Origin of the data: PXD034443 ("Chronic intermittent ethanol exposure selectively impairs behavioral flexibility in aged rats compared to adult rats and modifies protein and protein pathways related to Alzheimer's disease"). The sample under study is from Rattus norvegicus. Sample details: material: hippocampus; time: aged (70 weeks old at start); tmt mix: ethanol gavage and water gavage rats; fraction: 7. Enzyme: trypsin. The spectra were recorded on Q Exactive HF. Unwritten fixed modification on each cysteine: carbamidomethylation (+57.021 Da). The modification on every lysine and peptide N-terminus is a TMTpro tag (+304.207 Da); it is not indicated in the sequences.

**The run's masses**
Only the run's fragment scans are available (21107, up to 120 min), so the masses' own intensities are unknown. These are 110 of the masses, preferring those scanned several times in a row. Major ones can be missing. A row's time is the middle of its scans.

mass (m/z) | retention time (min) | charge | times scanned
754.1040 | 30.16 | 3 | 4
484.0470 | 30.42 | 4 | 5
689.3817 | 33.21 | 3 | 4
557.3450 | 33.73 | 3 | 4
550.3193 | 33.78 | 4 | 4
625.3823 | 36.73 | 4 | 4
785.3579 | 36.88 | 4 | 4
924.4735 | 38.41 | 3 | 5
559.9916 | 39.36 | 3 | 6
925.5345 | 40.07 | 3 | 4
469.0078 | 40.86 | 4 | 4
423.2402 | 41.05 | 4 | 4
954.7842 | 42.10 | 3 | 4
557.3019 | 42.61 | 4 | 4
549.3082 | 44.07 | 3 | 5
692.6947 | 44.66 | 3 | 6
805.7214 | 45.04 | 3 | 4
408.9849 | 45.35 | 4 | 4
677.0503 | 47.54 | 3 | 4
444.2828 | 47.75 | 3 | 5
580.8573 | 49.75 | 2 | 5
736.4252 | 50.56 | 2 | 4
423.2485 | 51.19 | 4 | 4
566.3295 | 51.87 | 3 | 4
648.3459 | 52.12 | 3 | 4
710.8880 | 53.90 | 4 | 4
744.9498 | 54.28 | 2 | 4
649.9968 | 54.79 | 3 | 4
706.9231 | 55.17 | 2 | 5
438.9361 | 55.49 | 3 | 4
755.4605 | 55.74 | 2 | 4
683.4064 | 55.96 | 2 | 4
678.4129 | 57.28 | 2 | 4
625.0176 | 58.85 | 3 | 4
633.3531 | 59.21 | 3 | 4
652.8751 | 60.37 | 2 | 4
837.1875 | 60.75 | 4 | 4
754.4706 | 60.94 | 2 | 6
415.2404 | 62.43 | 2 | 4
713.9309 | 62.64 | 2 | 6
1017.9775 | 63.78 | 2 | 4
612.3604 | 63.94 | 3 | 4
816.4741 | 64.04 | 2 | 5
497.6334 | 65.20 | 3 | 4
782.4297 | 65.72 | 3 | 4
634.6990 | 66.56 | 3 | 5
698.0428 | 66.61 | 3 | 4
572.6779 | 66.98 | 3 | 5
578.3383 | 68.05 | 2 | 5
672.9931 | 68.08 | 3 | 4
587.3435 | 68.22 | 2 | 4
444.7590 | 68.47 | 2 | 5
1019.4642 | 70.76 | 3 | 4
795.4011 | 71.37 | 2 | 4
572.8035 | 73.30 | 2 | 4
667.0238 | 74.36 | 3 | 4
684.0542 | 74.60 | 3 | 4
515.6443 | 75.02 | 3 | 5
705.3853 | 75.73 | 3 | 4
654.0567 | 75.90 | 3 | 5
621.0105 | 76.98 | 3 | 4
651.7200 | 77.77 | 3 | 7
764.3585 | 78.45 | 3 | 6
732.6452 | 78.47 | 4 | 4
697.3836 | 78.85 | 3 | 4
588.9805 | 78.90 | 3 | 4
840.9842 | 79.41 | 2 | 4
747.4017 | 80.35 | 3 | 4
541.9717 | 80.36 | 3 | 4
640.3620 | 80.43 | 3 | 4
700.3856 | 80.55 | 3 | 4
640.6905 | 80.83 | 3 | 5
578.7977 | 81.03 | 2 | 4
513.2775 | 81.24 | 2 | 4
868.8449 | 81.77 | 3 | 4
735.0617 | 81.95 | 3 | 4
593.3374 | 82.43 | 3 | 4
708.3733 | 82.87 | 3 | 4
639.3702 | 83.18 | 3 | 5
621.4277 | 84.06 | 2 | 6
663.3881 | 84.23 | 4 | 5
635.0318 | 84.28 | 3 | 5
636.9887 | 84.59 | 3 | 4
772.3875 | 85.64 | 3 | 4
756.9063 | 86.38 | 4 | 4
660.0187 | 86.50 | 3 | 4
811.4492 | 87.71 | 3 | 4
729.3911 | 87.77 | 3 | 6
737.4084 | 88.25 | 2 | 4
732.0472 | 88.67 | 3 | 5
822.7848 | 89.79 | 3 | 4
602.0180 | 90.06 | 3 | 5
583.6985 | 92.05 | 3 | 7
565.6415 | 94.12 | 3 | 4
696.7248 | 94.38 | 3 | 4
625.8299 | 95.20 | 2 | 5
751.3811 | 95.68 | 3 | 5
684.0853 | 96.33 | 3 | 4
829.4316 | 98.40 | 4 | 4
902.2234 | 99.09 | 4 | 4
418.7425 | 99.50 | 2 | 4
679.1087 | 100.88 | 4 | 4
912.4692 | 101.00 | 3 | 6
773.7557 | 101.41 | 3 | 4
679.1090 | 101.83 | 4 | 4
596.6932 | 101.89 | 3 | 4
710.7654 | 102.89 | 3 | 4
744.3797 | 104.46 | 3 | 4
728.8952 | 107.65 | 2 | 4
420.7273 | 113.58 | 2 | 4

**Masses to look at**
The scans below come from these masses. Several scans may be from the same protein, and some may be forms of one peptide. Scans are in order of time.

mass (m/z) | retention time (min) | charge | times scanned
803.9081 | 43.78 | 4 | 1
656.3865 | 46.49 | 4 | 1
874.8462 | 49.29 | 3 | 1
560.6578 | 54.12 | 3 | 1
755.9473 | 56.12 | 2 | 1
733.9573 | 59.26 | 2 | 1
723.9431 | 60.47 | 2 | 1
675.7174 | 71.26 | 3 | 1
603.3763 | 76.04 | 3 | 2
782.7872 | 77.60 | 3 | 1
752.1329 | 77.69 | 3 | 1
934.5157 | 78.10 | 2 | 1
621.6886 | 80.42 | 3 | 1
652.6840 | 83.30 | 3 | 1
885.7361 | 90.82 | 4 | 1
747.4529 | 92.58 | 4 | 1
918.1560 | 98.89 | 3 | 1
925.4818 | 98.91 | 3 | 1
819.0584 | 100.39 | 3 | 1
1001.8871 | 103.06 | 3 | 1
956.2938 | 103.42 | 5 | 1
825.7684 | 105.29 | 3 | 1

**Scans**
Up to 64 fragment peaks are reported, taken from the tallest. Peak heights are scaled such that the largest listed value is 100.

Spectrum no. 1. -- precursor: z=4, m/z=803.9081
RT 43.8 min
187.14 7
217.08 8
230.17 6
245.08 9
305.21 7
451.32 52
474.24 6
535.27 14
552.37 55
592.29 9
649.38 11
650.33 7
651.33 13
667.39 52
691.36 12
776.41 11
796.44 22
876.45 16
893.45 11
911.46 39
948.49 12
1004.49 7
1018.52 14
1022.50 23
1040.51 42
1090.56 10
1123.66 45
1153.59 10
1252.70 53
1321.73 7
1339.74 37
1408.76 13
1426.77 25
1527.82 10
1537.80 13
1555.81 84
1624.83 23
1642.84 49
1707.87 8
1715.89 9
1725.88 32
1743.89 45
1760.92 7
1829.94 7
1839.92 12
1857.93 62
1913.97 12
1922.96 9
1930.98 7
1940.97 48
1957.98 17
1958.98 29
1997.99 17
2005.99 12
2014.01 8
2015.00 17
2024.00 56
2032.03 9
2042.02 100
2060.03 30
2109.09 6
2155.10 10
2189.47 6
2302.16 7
Best hit: N(deam)DGVKESSESTNTTIEDEDTK (prob. 95%)
Marked peaks: 217.08: internal ES | 245.08: internal ED | 305.21: whole tag | 451.32: y1+ | 535.27: b2+ | 552.37: y2+ | 592.29: b3+ | 649.38: y3-H2O+ | 667.39: y3+ | 691.36: b4+ | 796.44: y4+ | 893.45: y19+++ | 911.46: y5+ | 1022.50: y6-H2O+ | 1040.51: y6+ | 1123.66: b5+ | 1153.59: y7+ | 1252.70: b6+ | 1321.73: b7-H2O+ | 1339.74: b7+ | 1408.76: b8-H2O+ | 1426.77: b8+ | 1527.82: a9+ | 1537.80: b9-H2O+ | 1555.81: b9+ | 1624.83: b10-H2O+ | 1642.84: b10+ | 1715.89: a11+ | 1725.88: b11-H2O+ | 1743.89: b11+ | 1829.94: a12+ | 1839.92: b12-H2O+ | 1857.93: b12+ | 1930.98: a13+ | 1940.97: b13-H2O+ | 1958.98: b13+ | 2032.03: a14+ | 2042.02: b14-H2O+ | 2060.03: b14+ | 2155.10: b15-H2O+ | 2302.16: b16+

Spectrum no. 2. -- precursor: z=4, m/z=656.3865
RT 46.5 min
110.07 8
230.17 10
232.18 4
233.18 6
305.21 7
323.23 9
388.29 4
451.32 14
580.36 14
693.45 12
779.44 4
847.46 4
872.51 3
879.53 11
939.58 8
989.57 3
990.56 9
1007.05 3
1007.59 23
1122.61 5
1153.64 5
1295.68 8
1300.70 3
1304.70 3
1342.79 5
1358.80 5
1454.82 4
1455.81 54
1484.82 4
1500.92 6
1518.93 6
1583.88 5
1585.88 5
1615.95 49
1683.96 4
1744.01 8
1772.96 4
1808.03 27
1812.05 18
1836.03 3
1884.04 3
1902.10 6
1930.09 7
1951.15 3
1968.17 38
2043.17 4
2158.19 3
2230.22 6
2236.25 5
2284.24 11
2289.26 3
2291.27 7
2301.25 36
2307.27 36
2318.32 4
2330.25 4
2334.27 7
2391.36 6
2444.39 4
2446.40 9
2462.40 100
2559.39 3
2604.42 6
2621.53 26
Best hit: SKDKEDQWLEK (prob. 99%)
Marked peaks: 305.21: whole tag | 451.32: y1+ | 580.36: y2+ | 693.45: y3+ | 872.51: b7++ | 879.53: y4+ | 939.58: b3+ | 989.57: y5-H2O+ | 990.56: y5-NH3+ | 1007.59: y5+ | 1122.61: y6+ | 1500.92: b5+ | 1615.95: b6+ | 1683.96: y8+ | 1744.01: b7+ | 1902.10: a8+ | 1930.09: b8+ | 2043.17: b9+

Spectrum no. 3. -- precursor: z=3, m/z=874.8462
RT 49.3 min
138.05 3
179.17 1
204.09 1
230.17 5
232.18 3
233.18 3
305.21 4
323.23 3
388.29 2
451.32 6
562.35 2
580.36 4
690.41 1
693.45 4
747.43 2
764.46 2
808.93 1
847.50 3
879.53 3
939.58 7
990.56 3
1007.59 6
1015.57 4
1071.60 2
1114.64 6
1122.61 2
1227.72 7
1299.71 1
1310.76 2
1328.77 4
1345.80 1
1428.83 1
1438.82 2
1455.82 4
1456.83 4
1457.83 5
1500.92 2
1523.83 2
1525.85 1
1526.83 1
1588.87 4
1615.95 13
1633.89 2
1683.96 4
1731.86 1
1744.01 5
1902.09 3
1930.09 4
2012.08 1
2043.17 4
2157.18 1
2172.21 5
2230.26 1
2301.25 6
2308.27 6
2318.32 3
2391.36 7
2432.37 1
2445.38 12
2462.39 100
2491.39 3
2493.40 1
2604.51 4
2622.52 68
Same neutral mass as scan 2, in a different charge state, but 3 min later. The peaks in common include scan 2's b9+, y1+, y2+, y3+, y4+, y5+, y6+ and y8+.
Best hit: SKDKEDQWLEK (prob. 99%)
Marked peaks: 305.21: whole tag | 451.32: y1+ | 562.35: y2-H2O+ | 580.36: y2+ | 693.45: y3+ | 879.53: y4+ | 939.58: b3+ | 990.56: y5-NH3+ | 1007.59: y5+ | 1122.61: y6+ | 1500.92: b5+ | 1615.95: b6+ | 1683.96: y8+ | 1744.01: b7+ | 1902.09: a8+ | 1930.09: b8+ | 2043.17: b9+ | 2172.21: b10+ | 2622.52: p+

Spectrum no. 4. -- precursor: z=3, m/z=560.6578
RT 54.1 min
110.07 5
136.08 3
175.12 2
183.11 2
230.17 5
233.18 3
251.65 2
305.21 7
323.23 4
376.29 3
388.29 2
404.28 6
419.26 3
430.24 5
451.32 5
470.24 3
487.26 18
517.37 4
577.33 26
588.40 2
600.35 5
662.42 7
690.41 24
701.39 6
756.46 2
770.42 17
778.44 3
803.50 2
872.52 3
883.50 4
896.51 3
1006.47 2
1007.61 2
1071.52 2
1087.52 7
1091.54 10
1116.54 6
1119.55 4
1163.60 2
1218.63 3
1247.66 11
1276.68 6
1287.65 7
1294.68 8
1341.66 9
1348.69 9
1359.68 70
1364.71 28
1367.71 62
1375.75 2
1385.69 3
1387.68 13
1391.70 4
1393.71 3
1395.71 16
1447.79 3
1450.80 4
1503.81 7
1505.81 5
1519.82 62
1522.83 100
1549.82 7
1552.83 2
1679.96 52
Best hit: VLAGQEYAAK with a sodium ion in place of a proton (+21.982 Da); the site is not settled (prob. 40%)
Marked peaks: 136.08: Y immonium | 305.21: whole tag | 376.29: a1+ | 404.28: b1+ | 451.32: y1+ | 517.37: b2+ | 588.40: b3+ | 756.46: y4+ | 1163.60: y8+ | 1276.68: y9+ | 1679.96: p+

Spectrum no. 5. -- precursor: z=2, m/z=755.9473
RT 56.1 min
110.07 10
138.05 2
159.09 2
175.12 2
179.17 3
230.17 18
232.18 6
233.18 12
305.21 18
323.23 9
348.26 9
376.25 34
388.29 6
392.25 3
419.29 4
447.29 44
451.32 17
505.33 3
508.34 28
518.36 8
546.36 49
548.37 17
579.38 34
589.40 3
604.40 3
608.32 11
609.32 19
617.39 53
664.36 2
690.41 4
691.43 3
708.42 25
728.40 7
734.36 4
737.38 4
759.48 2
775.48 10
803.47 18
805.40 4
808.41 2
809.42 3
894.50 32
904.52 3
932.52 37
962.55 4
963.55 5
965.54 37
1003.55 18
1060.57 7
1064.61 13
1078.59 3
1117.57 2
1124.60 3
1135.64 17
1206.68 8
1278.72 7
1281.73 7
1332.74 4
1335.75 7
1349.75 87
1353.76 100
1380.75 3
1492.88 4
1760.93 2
Best hit: AAVAWEAGK (prob. 99%)
Marked peaks: 159.09: W immonium | 305.21: whole tag | 348.26: a1+ | 376.25: b1+ | 419.29: a2+ | 447.29: b2+ | 451.32: y1+ | 508.34: y2+ | 518.36: a3+ | 546.36: b3+ | 579.38: y3+ | 589.40: a4+ | 617.39: b4+ | 690.41: y4-H2O+ | 708.42: y4+ | 775.48: a5+ | 803.47: b5+ | 894.50: y5+ | 904.52: a6+ | 932.52: b6+ | 965.54: y6+ | 1003.55: b7+ | 1060.57: b8+ | 1064.61: y7+ | 1135.64: y8+

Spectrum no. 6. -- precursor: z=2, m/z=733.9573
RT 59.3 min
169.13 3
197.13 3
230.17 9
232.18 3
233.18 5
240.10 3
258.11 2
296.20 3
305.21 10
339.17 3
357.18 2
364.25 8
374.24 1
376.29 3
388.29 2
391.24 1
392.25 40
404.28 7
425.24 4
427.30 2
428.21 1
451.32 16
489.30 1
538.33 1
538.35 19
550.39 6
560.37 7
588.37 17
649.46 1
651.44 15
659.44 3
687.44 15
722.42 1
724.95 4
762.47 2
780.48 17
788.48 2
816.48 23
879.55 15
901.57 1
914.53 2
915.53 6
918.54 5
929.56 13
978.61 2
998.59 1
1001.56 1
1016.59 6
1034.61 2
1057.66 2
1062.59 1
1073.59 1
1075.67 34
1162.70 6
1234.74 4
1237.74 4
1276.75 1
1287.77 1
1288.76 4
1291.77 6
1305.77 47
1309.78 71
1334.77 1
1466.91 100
Best hit: SPVVELSK (prob. 99%)
Marked peaks: 169.13: internal PV-CO | 197.13: internal PV | 296.20: internal PVV | 305.21: whole tag | 364.25: a1+ | 392.25: b1+ | 425.24: internal PVVE | 451.32: y1+ | 489.30: b2+ | 538.33: internal PVVEL | 538.35: y2+ | 560.37: a3+ | 588.37: b3+ | 651.44: y3+ | 659.44: a4+ | 687.44: b4+ | 724.95: p-H2O++ | 762.47: y4-H2O+ | 780.48: y4+ | 788.48: a5+ | 816.48: b5+ | 879.55: y5+ | 901.57: a6+ | 929.56: b6+ | 978.61: y6+ | 998.59: b7-H2O+ | 1016.59: b7+ | 1057.66: y7-H2O+ | 1075.67: y7+ | 1466.91: p+

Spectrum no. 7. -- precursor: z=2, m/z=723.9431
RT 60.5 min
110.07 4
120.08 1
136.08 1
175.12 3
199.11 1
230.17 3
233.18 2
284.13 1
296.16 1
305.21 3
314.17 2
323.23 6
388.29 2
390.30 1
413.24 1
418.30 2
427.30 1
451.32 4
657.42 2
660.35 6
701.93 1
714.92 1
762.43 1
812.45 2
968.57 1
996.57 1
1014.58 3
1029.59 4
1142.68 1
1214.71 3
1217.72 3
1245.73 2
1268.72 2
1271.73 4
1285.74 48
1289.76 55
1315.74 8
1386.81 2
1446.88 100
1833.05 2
Best hit: ITAAEALK and a sodium ion in place of a proton (+21.982 Da), position not fixed by the fragments (prob. 35%)
Marked peaks: 305.21: whole tag | 390.30: a1+ | 418.30: b1+ | 451.32: y1+ | 812.45: b5+ | 968.57: a7+ | 996.57: b7+ | 1029.59: y7+ | 1446.88: p+

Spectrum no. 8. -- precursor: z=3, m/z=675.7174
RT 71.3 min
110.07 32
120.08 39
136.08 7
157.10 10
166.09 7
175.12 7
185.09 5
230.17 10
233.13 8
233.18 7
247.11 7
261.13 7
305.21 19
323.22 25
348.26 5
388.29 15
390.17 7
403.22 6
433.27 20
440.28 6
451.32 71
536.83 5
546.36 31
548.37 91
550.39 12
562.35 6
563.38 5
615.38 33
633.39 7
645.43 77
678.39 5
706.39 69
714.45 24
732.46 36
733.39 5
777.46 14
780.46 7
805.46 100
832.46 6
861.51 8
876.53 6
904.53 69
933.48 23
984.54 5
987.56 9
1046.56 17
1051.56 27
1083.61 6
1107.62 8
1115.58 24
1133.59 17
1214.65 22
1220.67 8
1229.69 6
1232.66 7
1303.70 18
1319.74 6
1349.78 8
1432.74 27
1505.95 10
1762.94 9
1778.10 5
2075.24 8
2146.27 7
Best hit: QICVVM(ox)LESPPK (prob. 99%)
Marked peaks: 157.10: internal SP-CO | 185.09: internal SP | 233.13: internal M(ox)L-CO | 247.11: internal VM(ox) | 261.13: internal M(ox)L | 305.21: whole tag | 323.22: y3++ | 390.17: internal M(ox)LE | 433.27: b1+ | 451.32: y1+ | 546.36: b2+ | 548.37: y2+ | 645.43: y3+ | 678.39: a3+ | 706.39: b3+ | 714.45: y4-H2O+ | 732.46: y4+ | 777.46: a4+ | 805.46: b4+ | 861.51: y5+ | 876.53: a5+ | 904.53: b5+ | 987.56: b6-CH4SO+ | 1051.56: b6+ | 1229.69: b8-CH4SO+

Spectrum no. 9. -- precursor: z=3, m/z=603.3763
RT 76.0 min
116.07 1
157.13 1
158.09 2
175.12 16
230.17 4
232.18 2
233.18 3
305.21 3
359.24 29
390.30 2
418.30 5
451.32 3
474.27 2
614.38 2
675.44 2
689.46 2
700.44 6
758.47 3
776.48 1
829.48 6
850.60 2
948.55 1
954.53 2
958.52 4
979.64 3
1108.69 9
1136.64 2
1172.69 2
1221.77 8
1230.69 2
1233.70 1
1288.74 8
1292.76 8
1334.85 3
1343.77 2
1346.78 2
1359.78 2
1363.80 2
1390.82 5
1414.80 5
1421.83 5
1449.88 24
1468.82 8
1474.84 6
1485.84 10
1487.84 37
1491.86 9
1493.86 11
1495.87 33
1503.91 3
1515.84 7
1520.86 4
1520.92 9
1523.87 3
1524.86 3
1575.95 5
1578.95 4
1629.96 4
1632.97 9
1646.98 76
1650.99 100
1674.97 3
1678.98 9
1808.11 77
Best hit: LKEELIDAIR (prob. 99%)
Marked peaks: 158.09: y1-NH3+ | 175.12: y1+ | 305.21: whole tag | 359.24: y3+ | 390.30: a1+ | 418.30: b1+ | 474.27: y4+ | 700.44: y6+ | 829.48: y7+ | 850.60: b2+ | 958.52: y8+ | 979.64: b3+ | 1108.69: b4+ | 1221.77: b5+ | 1334.85: b6+ | 1390.82: y9+ | 1449.88: b7+ | 1520.92: b8+ | 1808.11: p+

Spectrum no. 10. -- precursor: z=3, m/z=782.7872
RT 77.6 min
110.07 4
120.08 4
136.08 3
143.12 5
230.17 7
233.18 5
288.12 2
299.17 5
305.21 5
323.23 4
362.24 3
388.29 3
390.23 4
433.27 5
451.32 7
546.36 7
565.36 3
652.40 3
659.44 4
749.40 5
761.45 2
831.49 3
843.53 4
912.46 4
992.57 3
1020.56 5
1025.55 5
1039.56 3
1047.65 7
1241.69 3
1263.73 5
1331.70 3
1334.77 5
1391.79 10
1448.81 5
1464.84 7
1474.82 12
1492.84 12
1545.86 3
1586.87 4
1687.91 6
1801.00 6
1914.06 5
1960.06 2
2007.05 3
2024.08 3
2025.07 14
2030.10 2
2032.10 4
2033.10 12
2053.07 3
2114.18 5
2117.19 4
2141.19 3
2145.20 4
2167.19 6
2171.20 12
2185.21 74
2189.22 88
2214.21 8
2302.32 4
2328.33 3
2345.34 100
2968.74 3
Best hit: GAILTTMLATRNFSGGK (prob. 90%)
Marked peaks: 120.08: F immonium | 305.21: whole tag | 362.24: b1+ | 433.27: b2+ | 451.32: y1+ | 546.36: b3+ | 565.36: y3+ | 652.40: y4+ | 659.44: b4+ | 843.53: b6-H2O+ | 992.57: b7+ | 1241.69: y9+ | 1586.87: y12+ | 1687.91: y13+ | 1801.00: y14+

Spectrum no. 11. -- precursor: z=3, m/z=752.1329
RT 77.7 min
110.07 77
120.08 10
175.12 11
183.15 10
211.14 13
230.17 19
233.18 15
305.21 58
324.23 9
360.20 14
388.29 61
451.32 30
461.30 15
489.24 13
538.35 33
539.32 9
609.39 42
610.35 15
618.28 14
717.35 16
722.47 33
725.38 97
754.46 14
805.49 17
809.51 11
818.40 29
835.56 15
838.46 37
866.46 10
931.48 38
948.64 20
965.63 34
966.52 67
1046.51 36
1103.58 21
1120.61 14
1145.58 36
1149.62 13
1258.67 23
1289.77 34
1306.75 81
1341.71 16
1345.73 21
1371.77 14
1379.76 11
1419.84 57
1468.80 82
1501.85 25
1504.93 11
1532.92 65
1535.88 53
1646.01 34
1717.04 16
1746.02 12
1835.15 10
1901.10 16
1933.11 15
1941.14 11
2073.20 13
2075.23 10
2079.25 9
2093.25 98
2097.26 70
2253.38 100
Best hit: DLKPEN(deam)LLLASK (prob. 98%)
Marked peaks: 305.21: whole tag | 451.32: y1+ | 538.35: y2+ | 609.39: y3+ | 722.47: y4+ | 835.56: y5+ | 948.64: y6+ | 965.63: b3+ | 1289.77: y9+ | 1306.75: b6+ | 1419.84: b7+ | 1504.93: a8+ | 1532.92: b8+ | 1646.01: b9+ | 1717.04: b10+ | 1835.15: y11+

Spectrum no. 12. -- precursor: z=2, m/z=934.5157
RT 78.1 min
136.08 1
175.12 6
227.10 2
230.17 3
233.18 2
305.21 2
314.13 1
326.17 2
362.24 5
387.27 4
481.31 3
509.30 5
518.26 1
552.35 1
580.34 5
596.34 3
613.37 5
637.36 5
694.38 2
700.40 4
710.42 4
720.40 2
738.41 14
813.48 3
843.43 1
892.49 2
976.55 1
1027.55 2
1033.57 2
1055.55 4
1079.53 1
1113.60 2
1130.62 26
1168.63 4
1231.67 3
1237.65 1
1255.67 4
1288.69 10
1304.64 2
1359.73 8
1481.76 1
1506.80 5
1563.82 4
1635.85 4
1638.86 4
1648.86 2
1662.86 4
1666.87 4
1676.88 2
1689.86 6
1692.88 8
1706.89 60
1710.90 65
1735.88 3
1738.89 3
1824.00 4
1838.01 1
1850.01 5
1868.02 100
Best hit: GFAGTPGYLSPEVLR (prob. 99%)
Marked peaks: 136.08: Y immonium | 175.12: y1+ | 305.21: whole tag | 314.13: internal SPE | 326.17: internal PEV | 362.24: b1+ | 387.27: y3+ | 481.31: a2+ | 509.30: b2+ | 518.26: internal PGYLS | 552.35: a3+ | 580.34: b3+ | 596.34: y5-NH3+ | 613.37: y5+ | 637.36: b4+ | 700.40: y6+ | 710.42: a5+ | 720.40: b5-H2O+ | 738.41: b5+ | 813.48: y7+ | 892.49: b7+ | 976.55: y8+ | 1027.55: a8+ | 1033.57: y9+ | 1055.55: b8+ | 1113.60: y10-NH3+ | 1130.62: y10+ | 1168.63: b9+ | 1231.67: y11+ | 1237.65: b10-H2O+ | 1255.67: b10+ | 1288.69: y12+ | 1359.73: y13+ | 1481.76: b12+ | 1506.80: y14+ | 1868.02: p+

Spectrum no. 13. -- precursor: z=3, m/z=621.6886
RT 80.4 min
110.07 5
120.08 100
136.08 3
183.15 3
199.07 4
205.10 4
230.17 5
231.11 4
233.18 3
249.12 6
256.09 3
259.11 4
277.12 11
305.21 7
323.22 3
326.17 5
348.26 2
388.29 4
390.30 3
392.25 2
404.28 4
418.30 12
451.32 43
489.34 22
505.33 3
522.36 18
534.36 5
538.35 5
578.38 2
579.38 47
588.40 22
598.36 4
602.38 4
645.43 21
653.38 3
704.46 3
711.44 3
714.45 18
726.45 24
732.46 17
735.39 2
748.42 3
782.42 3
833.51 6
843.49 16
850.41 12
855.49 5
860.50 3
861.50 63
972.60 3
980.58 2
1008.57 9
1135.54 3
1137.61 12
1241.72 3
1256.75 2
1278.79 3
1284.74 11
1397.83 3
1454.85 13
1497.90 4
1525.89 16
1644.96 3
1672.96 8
Best hit: LAVGSEFEFGAK (prob. 99%)
Marked peaks: 120.08: F immonium | 205.10: internal FG | 249.12: internal EF-CO | 259.11: internal EF-H2O | 277.12: internal EF | 305.21: whole tag | 390.30: a1+ | 418.30: b1+ | 451.32: y1+ | 489.34: b2+ | 505.33: y2-NH3+ | 522.36: y2+ | 579.38: y3+ | 588.40: b3+ | 645.43: b4+ | 704.46: a5+ | 714.45: b5-H2O+ | 726.45: y4+ | 732.46: b5+ | 833.51: a6+ | 843.49: b6-H2O+ | 855.49: y5+ | 861.50: b6+ | 980.58: a7+ | 1008.57: b7+ | 1137.61: b8+

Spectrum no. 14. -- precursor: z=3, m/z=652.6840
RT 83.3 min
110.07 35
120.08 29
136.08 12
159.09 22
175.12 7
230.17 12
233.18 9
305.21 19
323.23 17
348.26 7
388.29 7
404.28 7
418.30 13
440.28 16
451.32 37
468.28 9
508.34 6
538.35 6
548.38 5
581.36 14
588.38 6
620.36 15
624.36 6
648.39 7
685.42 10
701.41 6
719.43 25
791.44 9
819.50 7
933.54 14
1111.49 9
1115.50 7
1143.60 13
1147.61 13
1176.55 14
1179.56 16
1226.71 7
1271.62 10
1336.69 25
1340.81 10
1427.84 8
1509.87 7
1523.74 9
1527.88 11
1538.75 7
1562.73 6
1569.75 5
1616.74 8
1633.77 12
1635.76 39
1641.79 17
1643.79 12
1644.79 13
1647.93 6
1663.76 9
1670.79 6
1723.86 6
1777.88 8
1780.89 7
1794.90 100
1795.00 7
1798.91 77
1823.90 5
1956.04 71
Best hit: ISDLGLACDFSK, carrying a sodium ion in place of a proton (+21.982 Da) at an undetermined site (prob. 40%)
Marked peaks: 120.08: F immonium | 305.21: whole tag | 418.30: b1+ | 451.32: y1+ | 538.35: y2+ | 620.36: b3+ | 685.42: y3+ | 1271.62: b9+ | 1336.69: y9+ | 1538.75: y11+ | 1956.04: p+

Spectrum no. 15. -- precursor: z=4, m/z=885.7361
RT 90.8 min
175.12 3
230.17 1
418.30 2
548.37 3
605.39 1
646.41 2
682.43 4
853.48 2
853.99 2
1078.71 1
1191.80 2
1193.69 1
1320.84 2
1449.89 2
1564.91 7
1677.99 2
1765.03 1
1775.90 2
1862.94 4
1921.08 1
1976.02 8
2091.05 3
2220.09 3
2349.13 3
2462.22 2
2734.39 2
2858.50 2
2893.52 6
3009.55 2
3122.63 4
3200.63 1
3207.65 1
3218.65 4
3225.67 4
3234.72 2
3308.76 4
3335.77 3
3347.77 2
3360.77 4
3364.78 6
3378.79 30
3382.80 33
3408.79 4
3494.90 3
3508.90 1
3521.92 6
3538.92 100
Best hit: IIDKLEEDISSSMTNSTAASRPPVTLR (prob. 90%)
Marked peaks: 175.12: y1+ | 418.30: b1+ | 646.41: b3+ | 682.43: y6+ | 1078.71: b4+ | 1191.80: b5+ | 1320.84: b6+ | 1449.89: b7+ | 1564.91: b8+ | 1677.99: b9+ | 1765.03: b10+ | 1775.90: y17+ | 1862.94: y18+ | 1921.08: b12-H2O+ | 1976.02: y19+ | 2091.05: y20+ | 2220.09: y21+ | 2349.13: y22+ | 2462.22: y23+ | 2858.50: b21+ | 3009.55: y25+ | 3122.63: y26+ | 3234.72: b25-H2O+

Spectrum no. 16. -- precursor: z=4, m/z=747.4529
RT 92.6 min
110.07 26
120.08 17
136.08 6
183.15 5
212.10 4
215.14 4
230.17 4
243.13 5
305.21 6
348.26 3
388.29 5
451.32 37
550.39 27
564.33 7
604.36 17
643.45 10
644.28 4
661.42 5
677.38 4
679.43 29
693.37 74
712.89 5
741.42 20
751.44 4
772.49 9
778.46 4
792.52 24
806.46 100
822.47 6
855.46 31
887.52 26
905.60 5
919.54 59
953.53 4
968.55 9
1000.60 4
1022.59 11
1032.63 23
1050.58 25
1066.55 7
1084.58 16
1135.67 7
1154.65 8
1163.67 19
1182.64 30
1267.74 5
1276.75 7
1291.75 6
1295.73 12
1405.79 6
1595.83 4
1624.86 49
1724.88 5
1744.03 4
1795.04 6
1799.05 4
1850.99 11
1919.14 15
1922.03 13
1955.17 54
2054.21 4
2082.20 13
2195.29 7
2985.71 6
Best hit: TSAELLLPIKEDYIIEVK (prob. 99%)
Marked peaks: 136.08: Y immonium | 215.14: internal EL-CO | 243.13: internal EL | 305.21: whole tag | 451.32: y1+ | 550.39: y2+ | 564.33: b3+ | 643.45: internal PIK | 661.42: y3-H2O+ | 677.38: internal KED | 679.43: y3+ | 693.37: b4+ | 772.49: internal PIKE | 778.46: a5+ | 792.52: y4+ | 806.46: b5+ | 887.52: internal PIKED | 905.60: y5+ | 919.54: b6+ | 1032.63: b7+ | 1050.58: internal PIKEDY | 1919.14: b12+ | 1955.17: y11+ | 2054.21: a13+ | 2082.20: b13+ | 2195.29: b14+

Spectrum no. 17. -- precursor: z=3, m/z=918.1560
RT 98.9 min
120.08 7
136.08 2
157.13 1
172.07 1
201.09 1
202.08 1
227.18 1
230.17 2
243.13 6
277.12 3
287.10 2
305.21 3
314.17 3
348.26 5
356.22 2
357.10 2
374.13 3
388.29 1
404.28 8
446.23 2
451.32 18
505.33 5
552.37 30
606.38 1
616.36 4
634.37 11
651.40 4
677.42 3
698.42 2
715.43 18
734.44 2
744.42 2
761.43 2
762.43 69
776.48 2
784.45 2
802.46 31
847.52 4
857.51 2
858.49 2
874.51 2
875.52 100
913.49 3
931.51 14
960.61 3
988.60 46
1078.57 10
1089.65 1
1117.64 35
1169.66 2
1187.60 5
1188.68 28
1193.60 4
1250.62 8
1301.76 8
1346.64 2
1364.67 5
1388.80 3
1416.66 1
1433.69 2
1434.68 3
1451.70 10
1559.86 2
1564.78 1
Best hit: VTEQLIEAISNGDFESYTK (prob. 99%)
Marked peaks: 120.08: F immonium | 136.08: Y immonium | 172.07: internal NG | 201.09: internal EA | 202.08: internal SN | 227.18: internal LI | 243.13: internal IE | 277.12: internal FE | 287.10: internal NGD | 305.21: whole tag | 314.17: internal IEA | 356.22: internal LIE | 374.13: internal SNGD | 404.28: b1+ | 451.32: y1+ | 505.33: b2+ | 552.37: y2+ | 606.38: a3+ | 616.36: b3-H2O+ | 634.37: b3+ | 715.43: y3+ | 734.44: a4+ | 744.42: b4-H2O+ | 762.43: b4+ | 784.45: y4-H2O+ | 802.46: y4+ | 847.52: a5+ | 857.51: b5-H2O+ | 858.49: b5-NH3+ | 875.52: b5+ | 913.49: y5-H2O+ | 931.51: y5+ | 960.61: a6+ | 988.60: b6+ | 1078.57: y6+ | 1089.65: a7+ | 1117.64: b7+ | 1188.68: b8+ | 1193.60: y7+ | 1250.62: y8+ | 1301.76: b9+ | 1364.67: y9+ | 1388.80: b10+ | 1433.69: y10-H2O+ | 1434.68: y10-NH3+ | 1451.70: y10+ | 1559.86: b12+ | 1564.78: y11+

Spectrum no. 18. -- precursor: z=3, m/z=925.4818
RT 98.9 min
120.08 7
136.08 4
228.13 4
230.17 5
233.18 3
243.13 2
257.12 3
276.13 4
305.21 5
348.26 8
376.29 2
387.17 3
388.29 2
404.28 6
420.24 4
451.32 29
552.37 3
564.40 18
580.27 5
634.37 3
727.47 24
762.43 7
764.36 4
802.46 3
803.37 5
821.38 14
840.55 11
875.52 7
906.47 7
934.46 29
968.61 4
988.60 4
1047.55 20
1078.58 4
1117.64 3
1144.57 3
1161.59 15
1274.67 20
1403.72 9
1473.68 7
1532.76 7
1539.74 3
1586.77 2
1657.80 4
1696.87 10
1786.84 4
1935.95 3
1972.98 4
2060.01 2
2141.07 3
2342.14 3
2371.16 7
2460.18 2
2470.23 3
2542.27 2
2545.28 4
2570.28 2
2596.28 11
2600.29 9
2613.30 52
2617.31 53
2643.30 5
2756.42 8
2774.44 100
Against scan 17, the neutral mass is about 21.98 Da heavier. The peaks in common include that scan's b4+, b5+, b6+, b7+, y1+, y2+, y4+ and y6+. Shifted by that mass: that scan's y10+ to 1473.68, y11+ to 1586.77.
Best hit: VTEQLIEAISNGDFESYTK plus a sodium ion in place of a proton (+21.982 Da), site not determined (prob. 90%)
Marked peaks: 120.08: F immonium | 136.08: Y immonium | 305.21: whole tag | 376.29: a1+ | 404.28: b1+ | 451.32: y1+ | 552.37: y2+ | 634.37: b3+ | 762.43: b4+ | 802.46: y4+ | 875.52: b5+ | 988.60: b6+ | 1078.58: y6+ | 1117.64: b7+ | 1473.68: y10+ | 1586.77: y11+ | 1657.80: y12+ | 1696.87: b13+ | 1786.84: y13+ | 1972.98: b15+ | 2060.01: b16+ | 2141.07: y16+ | 2371.16: y18+ | 2774.44: p+

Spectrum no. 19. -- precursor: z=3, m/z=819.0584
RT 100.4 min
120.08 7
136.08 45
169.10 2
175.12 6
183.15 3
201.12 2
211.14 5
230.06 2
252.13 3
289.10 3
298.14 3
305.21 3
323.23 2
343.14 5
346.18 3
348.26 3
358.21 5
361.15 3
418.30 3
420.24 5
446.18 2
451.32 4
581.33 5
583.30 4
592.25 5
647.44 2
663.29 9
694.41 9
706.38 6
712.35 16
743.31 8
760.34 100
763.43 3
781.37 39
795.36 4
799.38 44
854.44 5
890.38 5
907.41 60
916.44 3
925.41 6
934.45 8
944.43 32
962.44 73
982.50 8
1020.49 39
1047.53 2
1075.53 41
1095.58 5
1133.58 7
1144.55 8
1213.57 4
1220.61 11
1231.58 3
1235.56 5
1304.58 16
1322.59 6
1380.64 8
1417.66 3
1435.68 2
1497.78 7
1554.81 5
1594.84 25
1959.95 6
Best hit: DYESYLCSLLFPAECQR (prob. 99%)
Marked peaks: 120.08: F immonium | 136.08: Y immonium | 169.10: internal PA | 175.12: y1+ | 201.12: internal SL | 289.10: internal CQ | 298.14: internal PAE | 305.21: whole tag | 343.14: internal LCS-H2O | 358.21: internal LFP | 361.15: internal LCS | 420.24: b1+ | 446.18: y3-NH3+ | 583.30: b2+ | 592.25: y4+ | 663.29: y5+ | 712.35: b3+ | 743.31: y6-NH3+ | 760.34: y6+ | 781.37: b4-H2O+ | 799.38: b4+ | 890.38: y7-NH3+ | 907.41: y7+ | 934.45: a5+ | 944.43: b5-H2O+ | 962.44: b5+ | 1020.49: y8+ | 1047.53: a6+ | 1075.53: b6+ | 1133.58: y9+ | 1220.61: y10+ | 1235.56: b7+ | 1304.58: b8-H2O+ | 1322.59: b8+ | 1380.64: y11+ | 1417.66: b9-H2O+ | 1435.68: b9+

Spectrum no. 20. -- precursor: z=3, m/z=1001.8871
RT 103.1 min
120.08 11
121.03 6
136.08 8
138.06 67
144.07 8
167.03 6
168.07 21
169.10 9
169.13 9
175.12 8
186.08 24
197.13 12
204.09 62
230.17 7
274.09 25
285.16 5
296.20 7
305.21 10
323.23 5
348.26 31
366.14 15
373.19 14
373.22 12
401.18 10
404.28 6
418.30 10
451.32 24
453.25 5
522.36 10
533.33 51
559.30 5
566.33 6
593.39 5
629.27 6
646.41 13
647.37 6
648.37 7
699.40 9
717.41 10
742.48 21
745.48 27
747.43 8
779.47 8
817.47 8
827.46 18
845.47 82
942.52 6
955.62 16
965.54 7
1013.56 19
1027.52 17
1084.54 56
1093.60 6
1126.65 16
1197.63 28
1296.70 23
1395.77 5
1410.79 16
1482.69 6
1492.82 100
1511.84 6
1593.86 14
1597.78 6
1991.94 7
Best hit: LDPSQPALGNLTPVVLGPEELWPTR (prob. 99%)
Marked peaks: 169.10: internal PA | 169.13: internal PV-CO | 175.12: y1+ | 197.13: internal PV | 285.16: internal LGN | 296.20: internal PVV | 305.21: whole tag | 373.22: y3+ | 418.30: b1+ | 453.25: internal PALGN | 533.33: b2+ | 559.30: y4+ | 566.33: internal PALGNL | 699.40: b4-H2O+ | 717.41: b4+ | 817.47: a5+ | 827.46: b5-H2O+ | 845.47: b5+ | 942.52: b6+ | 1013.56: b7+ | 1027.52: y8+ | 1084.54: y9+ | 1126.65: b8+ | 1197.63: y10+ | 1296.70: y11+ | 1395.77: y12+ | 1410.79: b11+ | 1492.82: y13+ | 1511.84: b12+ | 1593.86: y14+

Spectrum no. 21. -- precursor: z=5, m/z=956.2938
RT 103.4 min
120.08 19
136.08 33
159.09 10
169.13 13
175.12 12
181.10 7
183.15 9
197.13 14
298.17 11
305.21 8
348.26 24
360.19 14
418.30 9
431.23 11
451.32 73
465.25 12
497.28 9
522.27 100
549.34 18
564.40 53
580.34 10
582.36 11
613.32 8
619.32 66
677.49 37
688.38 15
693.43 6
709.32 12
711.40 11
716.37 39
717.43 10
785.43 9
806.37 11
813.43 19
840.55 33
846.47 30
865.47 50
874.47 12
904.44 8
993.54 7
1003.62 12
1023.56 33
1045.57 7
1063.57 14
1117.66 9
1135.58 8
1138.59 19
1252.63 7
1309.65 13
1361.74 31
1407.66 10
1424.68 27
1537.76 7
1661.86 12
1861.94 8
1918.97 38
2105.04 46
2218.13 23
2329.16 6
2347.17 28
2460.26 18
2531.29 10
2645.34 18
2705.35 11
Best hit: CGPPPPIDNGDITSLSLPVYAPLSSVEYQCQNYYLLK (prob. 90%)
Marked peaks: 136.08: Y immonium | 169.13: internal PV-CO | 197.13: internal PV | 298.17: internal SLP | 305.21: whole tag | 360.19: internal PVY | 431.23: internal PVYA | 451.32: y1+ | 465.25: b1+ | 522.27: b2+ | 564.40: y2+ | 613.32: internal PLSSVE | 619.32: b3+ | 677.49: y3+ | 688.38: a4+ | 716.37: b4+ | 785.43: a5+ | 813.43: b5+ | 840.55: y4+ | 1003.62: y5+ | 1023.56: b7+ | 1117.66: y6+ | 1138.59: b8+ | 1252.63: b9+ | 1309.65: b10+ | 1407.66: b11-NH3+ | 1424.68: b11+ | 1537.76: b12+ | 2218.13: b19-NH3+

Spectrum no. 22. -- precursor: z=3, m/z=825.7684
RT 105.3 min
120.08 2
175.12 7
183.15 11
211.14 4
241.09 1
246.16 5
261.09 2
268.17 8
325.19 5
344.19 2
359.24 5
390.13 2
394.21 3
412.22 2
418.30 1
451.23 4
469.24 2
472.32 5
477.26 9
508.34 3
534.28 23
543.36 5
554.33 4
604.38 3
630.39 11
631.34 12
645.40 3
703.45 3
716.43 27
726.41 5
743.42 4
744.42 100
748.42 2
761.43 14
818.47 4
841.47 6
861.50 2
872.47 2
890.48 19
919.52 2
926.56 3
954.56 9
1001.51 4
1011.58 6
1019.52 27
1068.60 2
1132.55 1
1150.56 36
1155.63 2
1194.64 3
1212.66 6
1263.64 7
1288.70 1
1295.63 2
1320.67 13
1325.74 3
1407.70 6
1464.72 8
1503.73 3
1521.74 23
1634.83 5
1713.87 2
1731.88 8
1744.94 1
Best hit: GN(deam)GPLPLGGSGLMEEMSALLAR (prob. 98%)
Marked peaks: 175.12: y1+ | 183.15: internal PL-CO | 211.14: internal PL | 246.16: y2+ | 261.09: internal ME | 268.17: internal GPL | 325.19: internal PLGG | 359.24: y3+ | 390.13: internal MEE | 412.22: internal PLGGS | 469.24: internal PLGGSG | 472.32: y4+ | 477.26: b2+ | 534.28: b3+ | 543.36: y5+ | 630.39: y6+ | 631.34: b4+ | 716.43: a5+ | 726.41: b5-H2O+ | 743.42: y7-H2O+ | 744.42: b5+ | 761.43: y7+ | 841.47: b6+ | 872.47: y8-H2O+ | 890.48: y8+ | 926.56: a7+ | 954.56: b7+ | 1001.51: y9-H2O+ | 1011.58: b8+ | 1019.52: y9+ | 1068.60: b9+ | 1132.55: y10-H2O+ | 1150.56: y10+ | 1155.63: b10+ | 1194.64: b11-H2O+ | 1212.66: b11+ | 1263.64: y11+ | 1320.67: y12+ | 1325.74: b12+ | 1407.70: y13+ | 1464.72: y14+ | 1503.73: y15-H2O+ | 1521.74: y15+ | 1634.83: y16+ | 1713.87: y17-H2O+ | 1731.88: y17+

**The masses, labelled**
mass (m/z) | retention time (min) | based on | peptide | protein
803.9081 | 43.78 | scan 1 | N(deam)DGVKESSESTNTTIEDEDTK | Camk2a
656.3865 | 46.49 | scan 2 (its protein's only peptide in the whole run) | SKDKEDQWLEK | Ncam2 (rests on one peptide)
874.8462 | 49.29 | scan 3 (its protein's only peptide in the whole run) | SKDKEDQWLEK | Ncam2 (rests on one peptide)
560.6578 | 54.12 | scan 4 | VLAGQEYAAK + a sodium ion in place of a proton (+21.982 Da) (site open) (only a guess) | Camk2a, if the peptide is right
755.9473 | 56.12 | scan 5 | AAVAWEAGK | Adh5
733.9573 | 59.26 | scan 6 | SPVVELSK | Grk2
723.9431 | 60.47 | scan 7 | ITAAEALK + a sodium ion in place of a proton (+21.982 Da) (site open) (only a guess) | Camk2a, if the peptide is right
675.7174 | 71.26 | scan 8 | QICVVM(ox)LESPPK | Pcbp2
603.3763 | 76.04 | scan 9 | LKEELIDAIR | Enah
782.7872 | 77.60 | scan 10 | GAILTTMLATRNFSGGK | Camk2a
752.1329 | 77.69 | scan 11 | DLKPEN(deam)LLLASK | Camk2a (or a close relative)
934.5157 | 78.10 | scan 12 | GFAGTPGYLSPEVLR | Camk2a (or a close relative)
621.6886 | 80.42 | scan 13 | LAVGSEFEFGAK | Cfh
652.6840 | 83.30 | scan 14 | ISDLGLACDFSK + a sodium ion in place of a proton (+21.982 Da) (site open) (only a guess) | Grk2 (or a close relative), if the peptide is right
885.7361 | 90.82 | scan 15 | IIDKLEEDISSSMTNSTAASRPPVTLR | Pcbp2
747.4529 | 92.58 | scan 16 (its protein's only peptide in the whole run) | TSAELLLPIKEDYIIEVK | Cntn3 (rests on one peptide)
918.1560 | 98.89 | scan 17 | VTEQLIEAISNGDFESYTK | Camk2a
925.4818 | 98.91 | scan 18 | VTEQLIEAISNGDFESYTK plus a sodium ion in place of a proton (+21.982 Da), site not determined | Camk2a
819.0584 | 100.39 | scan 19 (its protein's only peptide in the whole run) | DYESYLCSLLFPAECQR | Ndufaf6 (rests on one peptide)
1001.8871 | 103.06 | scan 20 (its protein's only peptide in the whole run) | LDPSQPALGNLTPVVLGPEELWPTR | Casp9 (rests on one peptide)
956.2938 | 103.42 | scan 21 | CGPPPPIDNGDITSLSLPVYAPLSSVEYQCQNYYLLK | Cfh
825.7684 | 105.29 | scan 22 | GN(deam)GPLPLGGSGLMEEMSALLAR | Enah

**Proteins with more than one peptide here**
- Scans 1, 10, 11, 12, 17 and 18: 5 peptides of Calcium/calmodulin-dependent protein kinase type II subunit alpha (Camk2a, P11275). These scans cover residues 135-146, 172-186, 301-317, 324-344 and 353-371 of its 478 residues. 2 of the peptides could also come from a close relative. Scans 4 and 7 may belong here too.
- Scans 8 and 15: 2 peptides of Poly(rC) binding protein 2 (Pcbp2, A0A8I6AP00). These scans cover residues 75-101 and 161-172 of its 467 residues.
- Scans 9 and 22: 2 peptides of ENAH, actin regulator (Enah, A0A8I6GMP8). These scans cover residues 670-691 and 789-798 of its 807 residues.
- Scans 13 and 21: 2 peptides of Complement factor H (Cfh, Q91YB6). These scans cover residues 98-109 and 1116-1152 of its 1236 residues.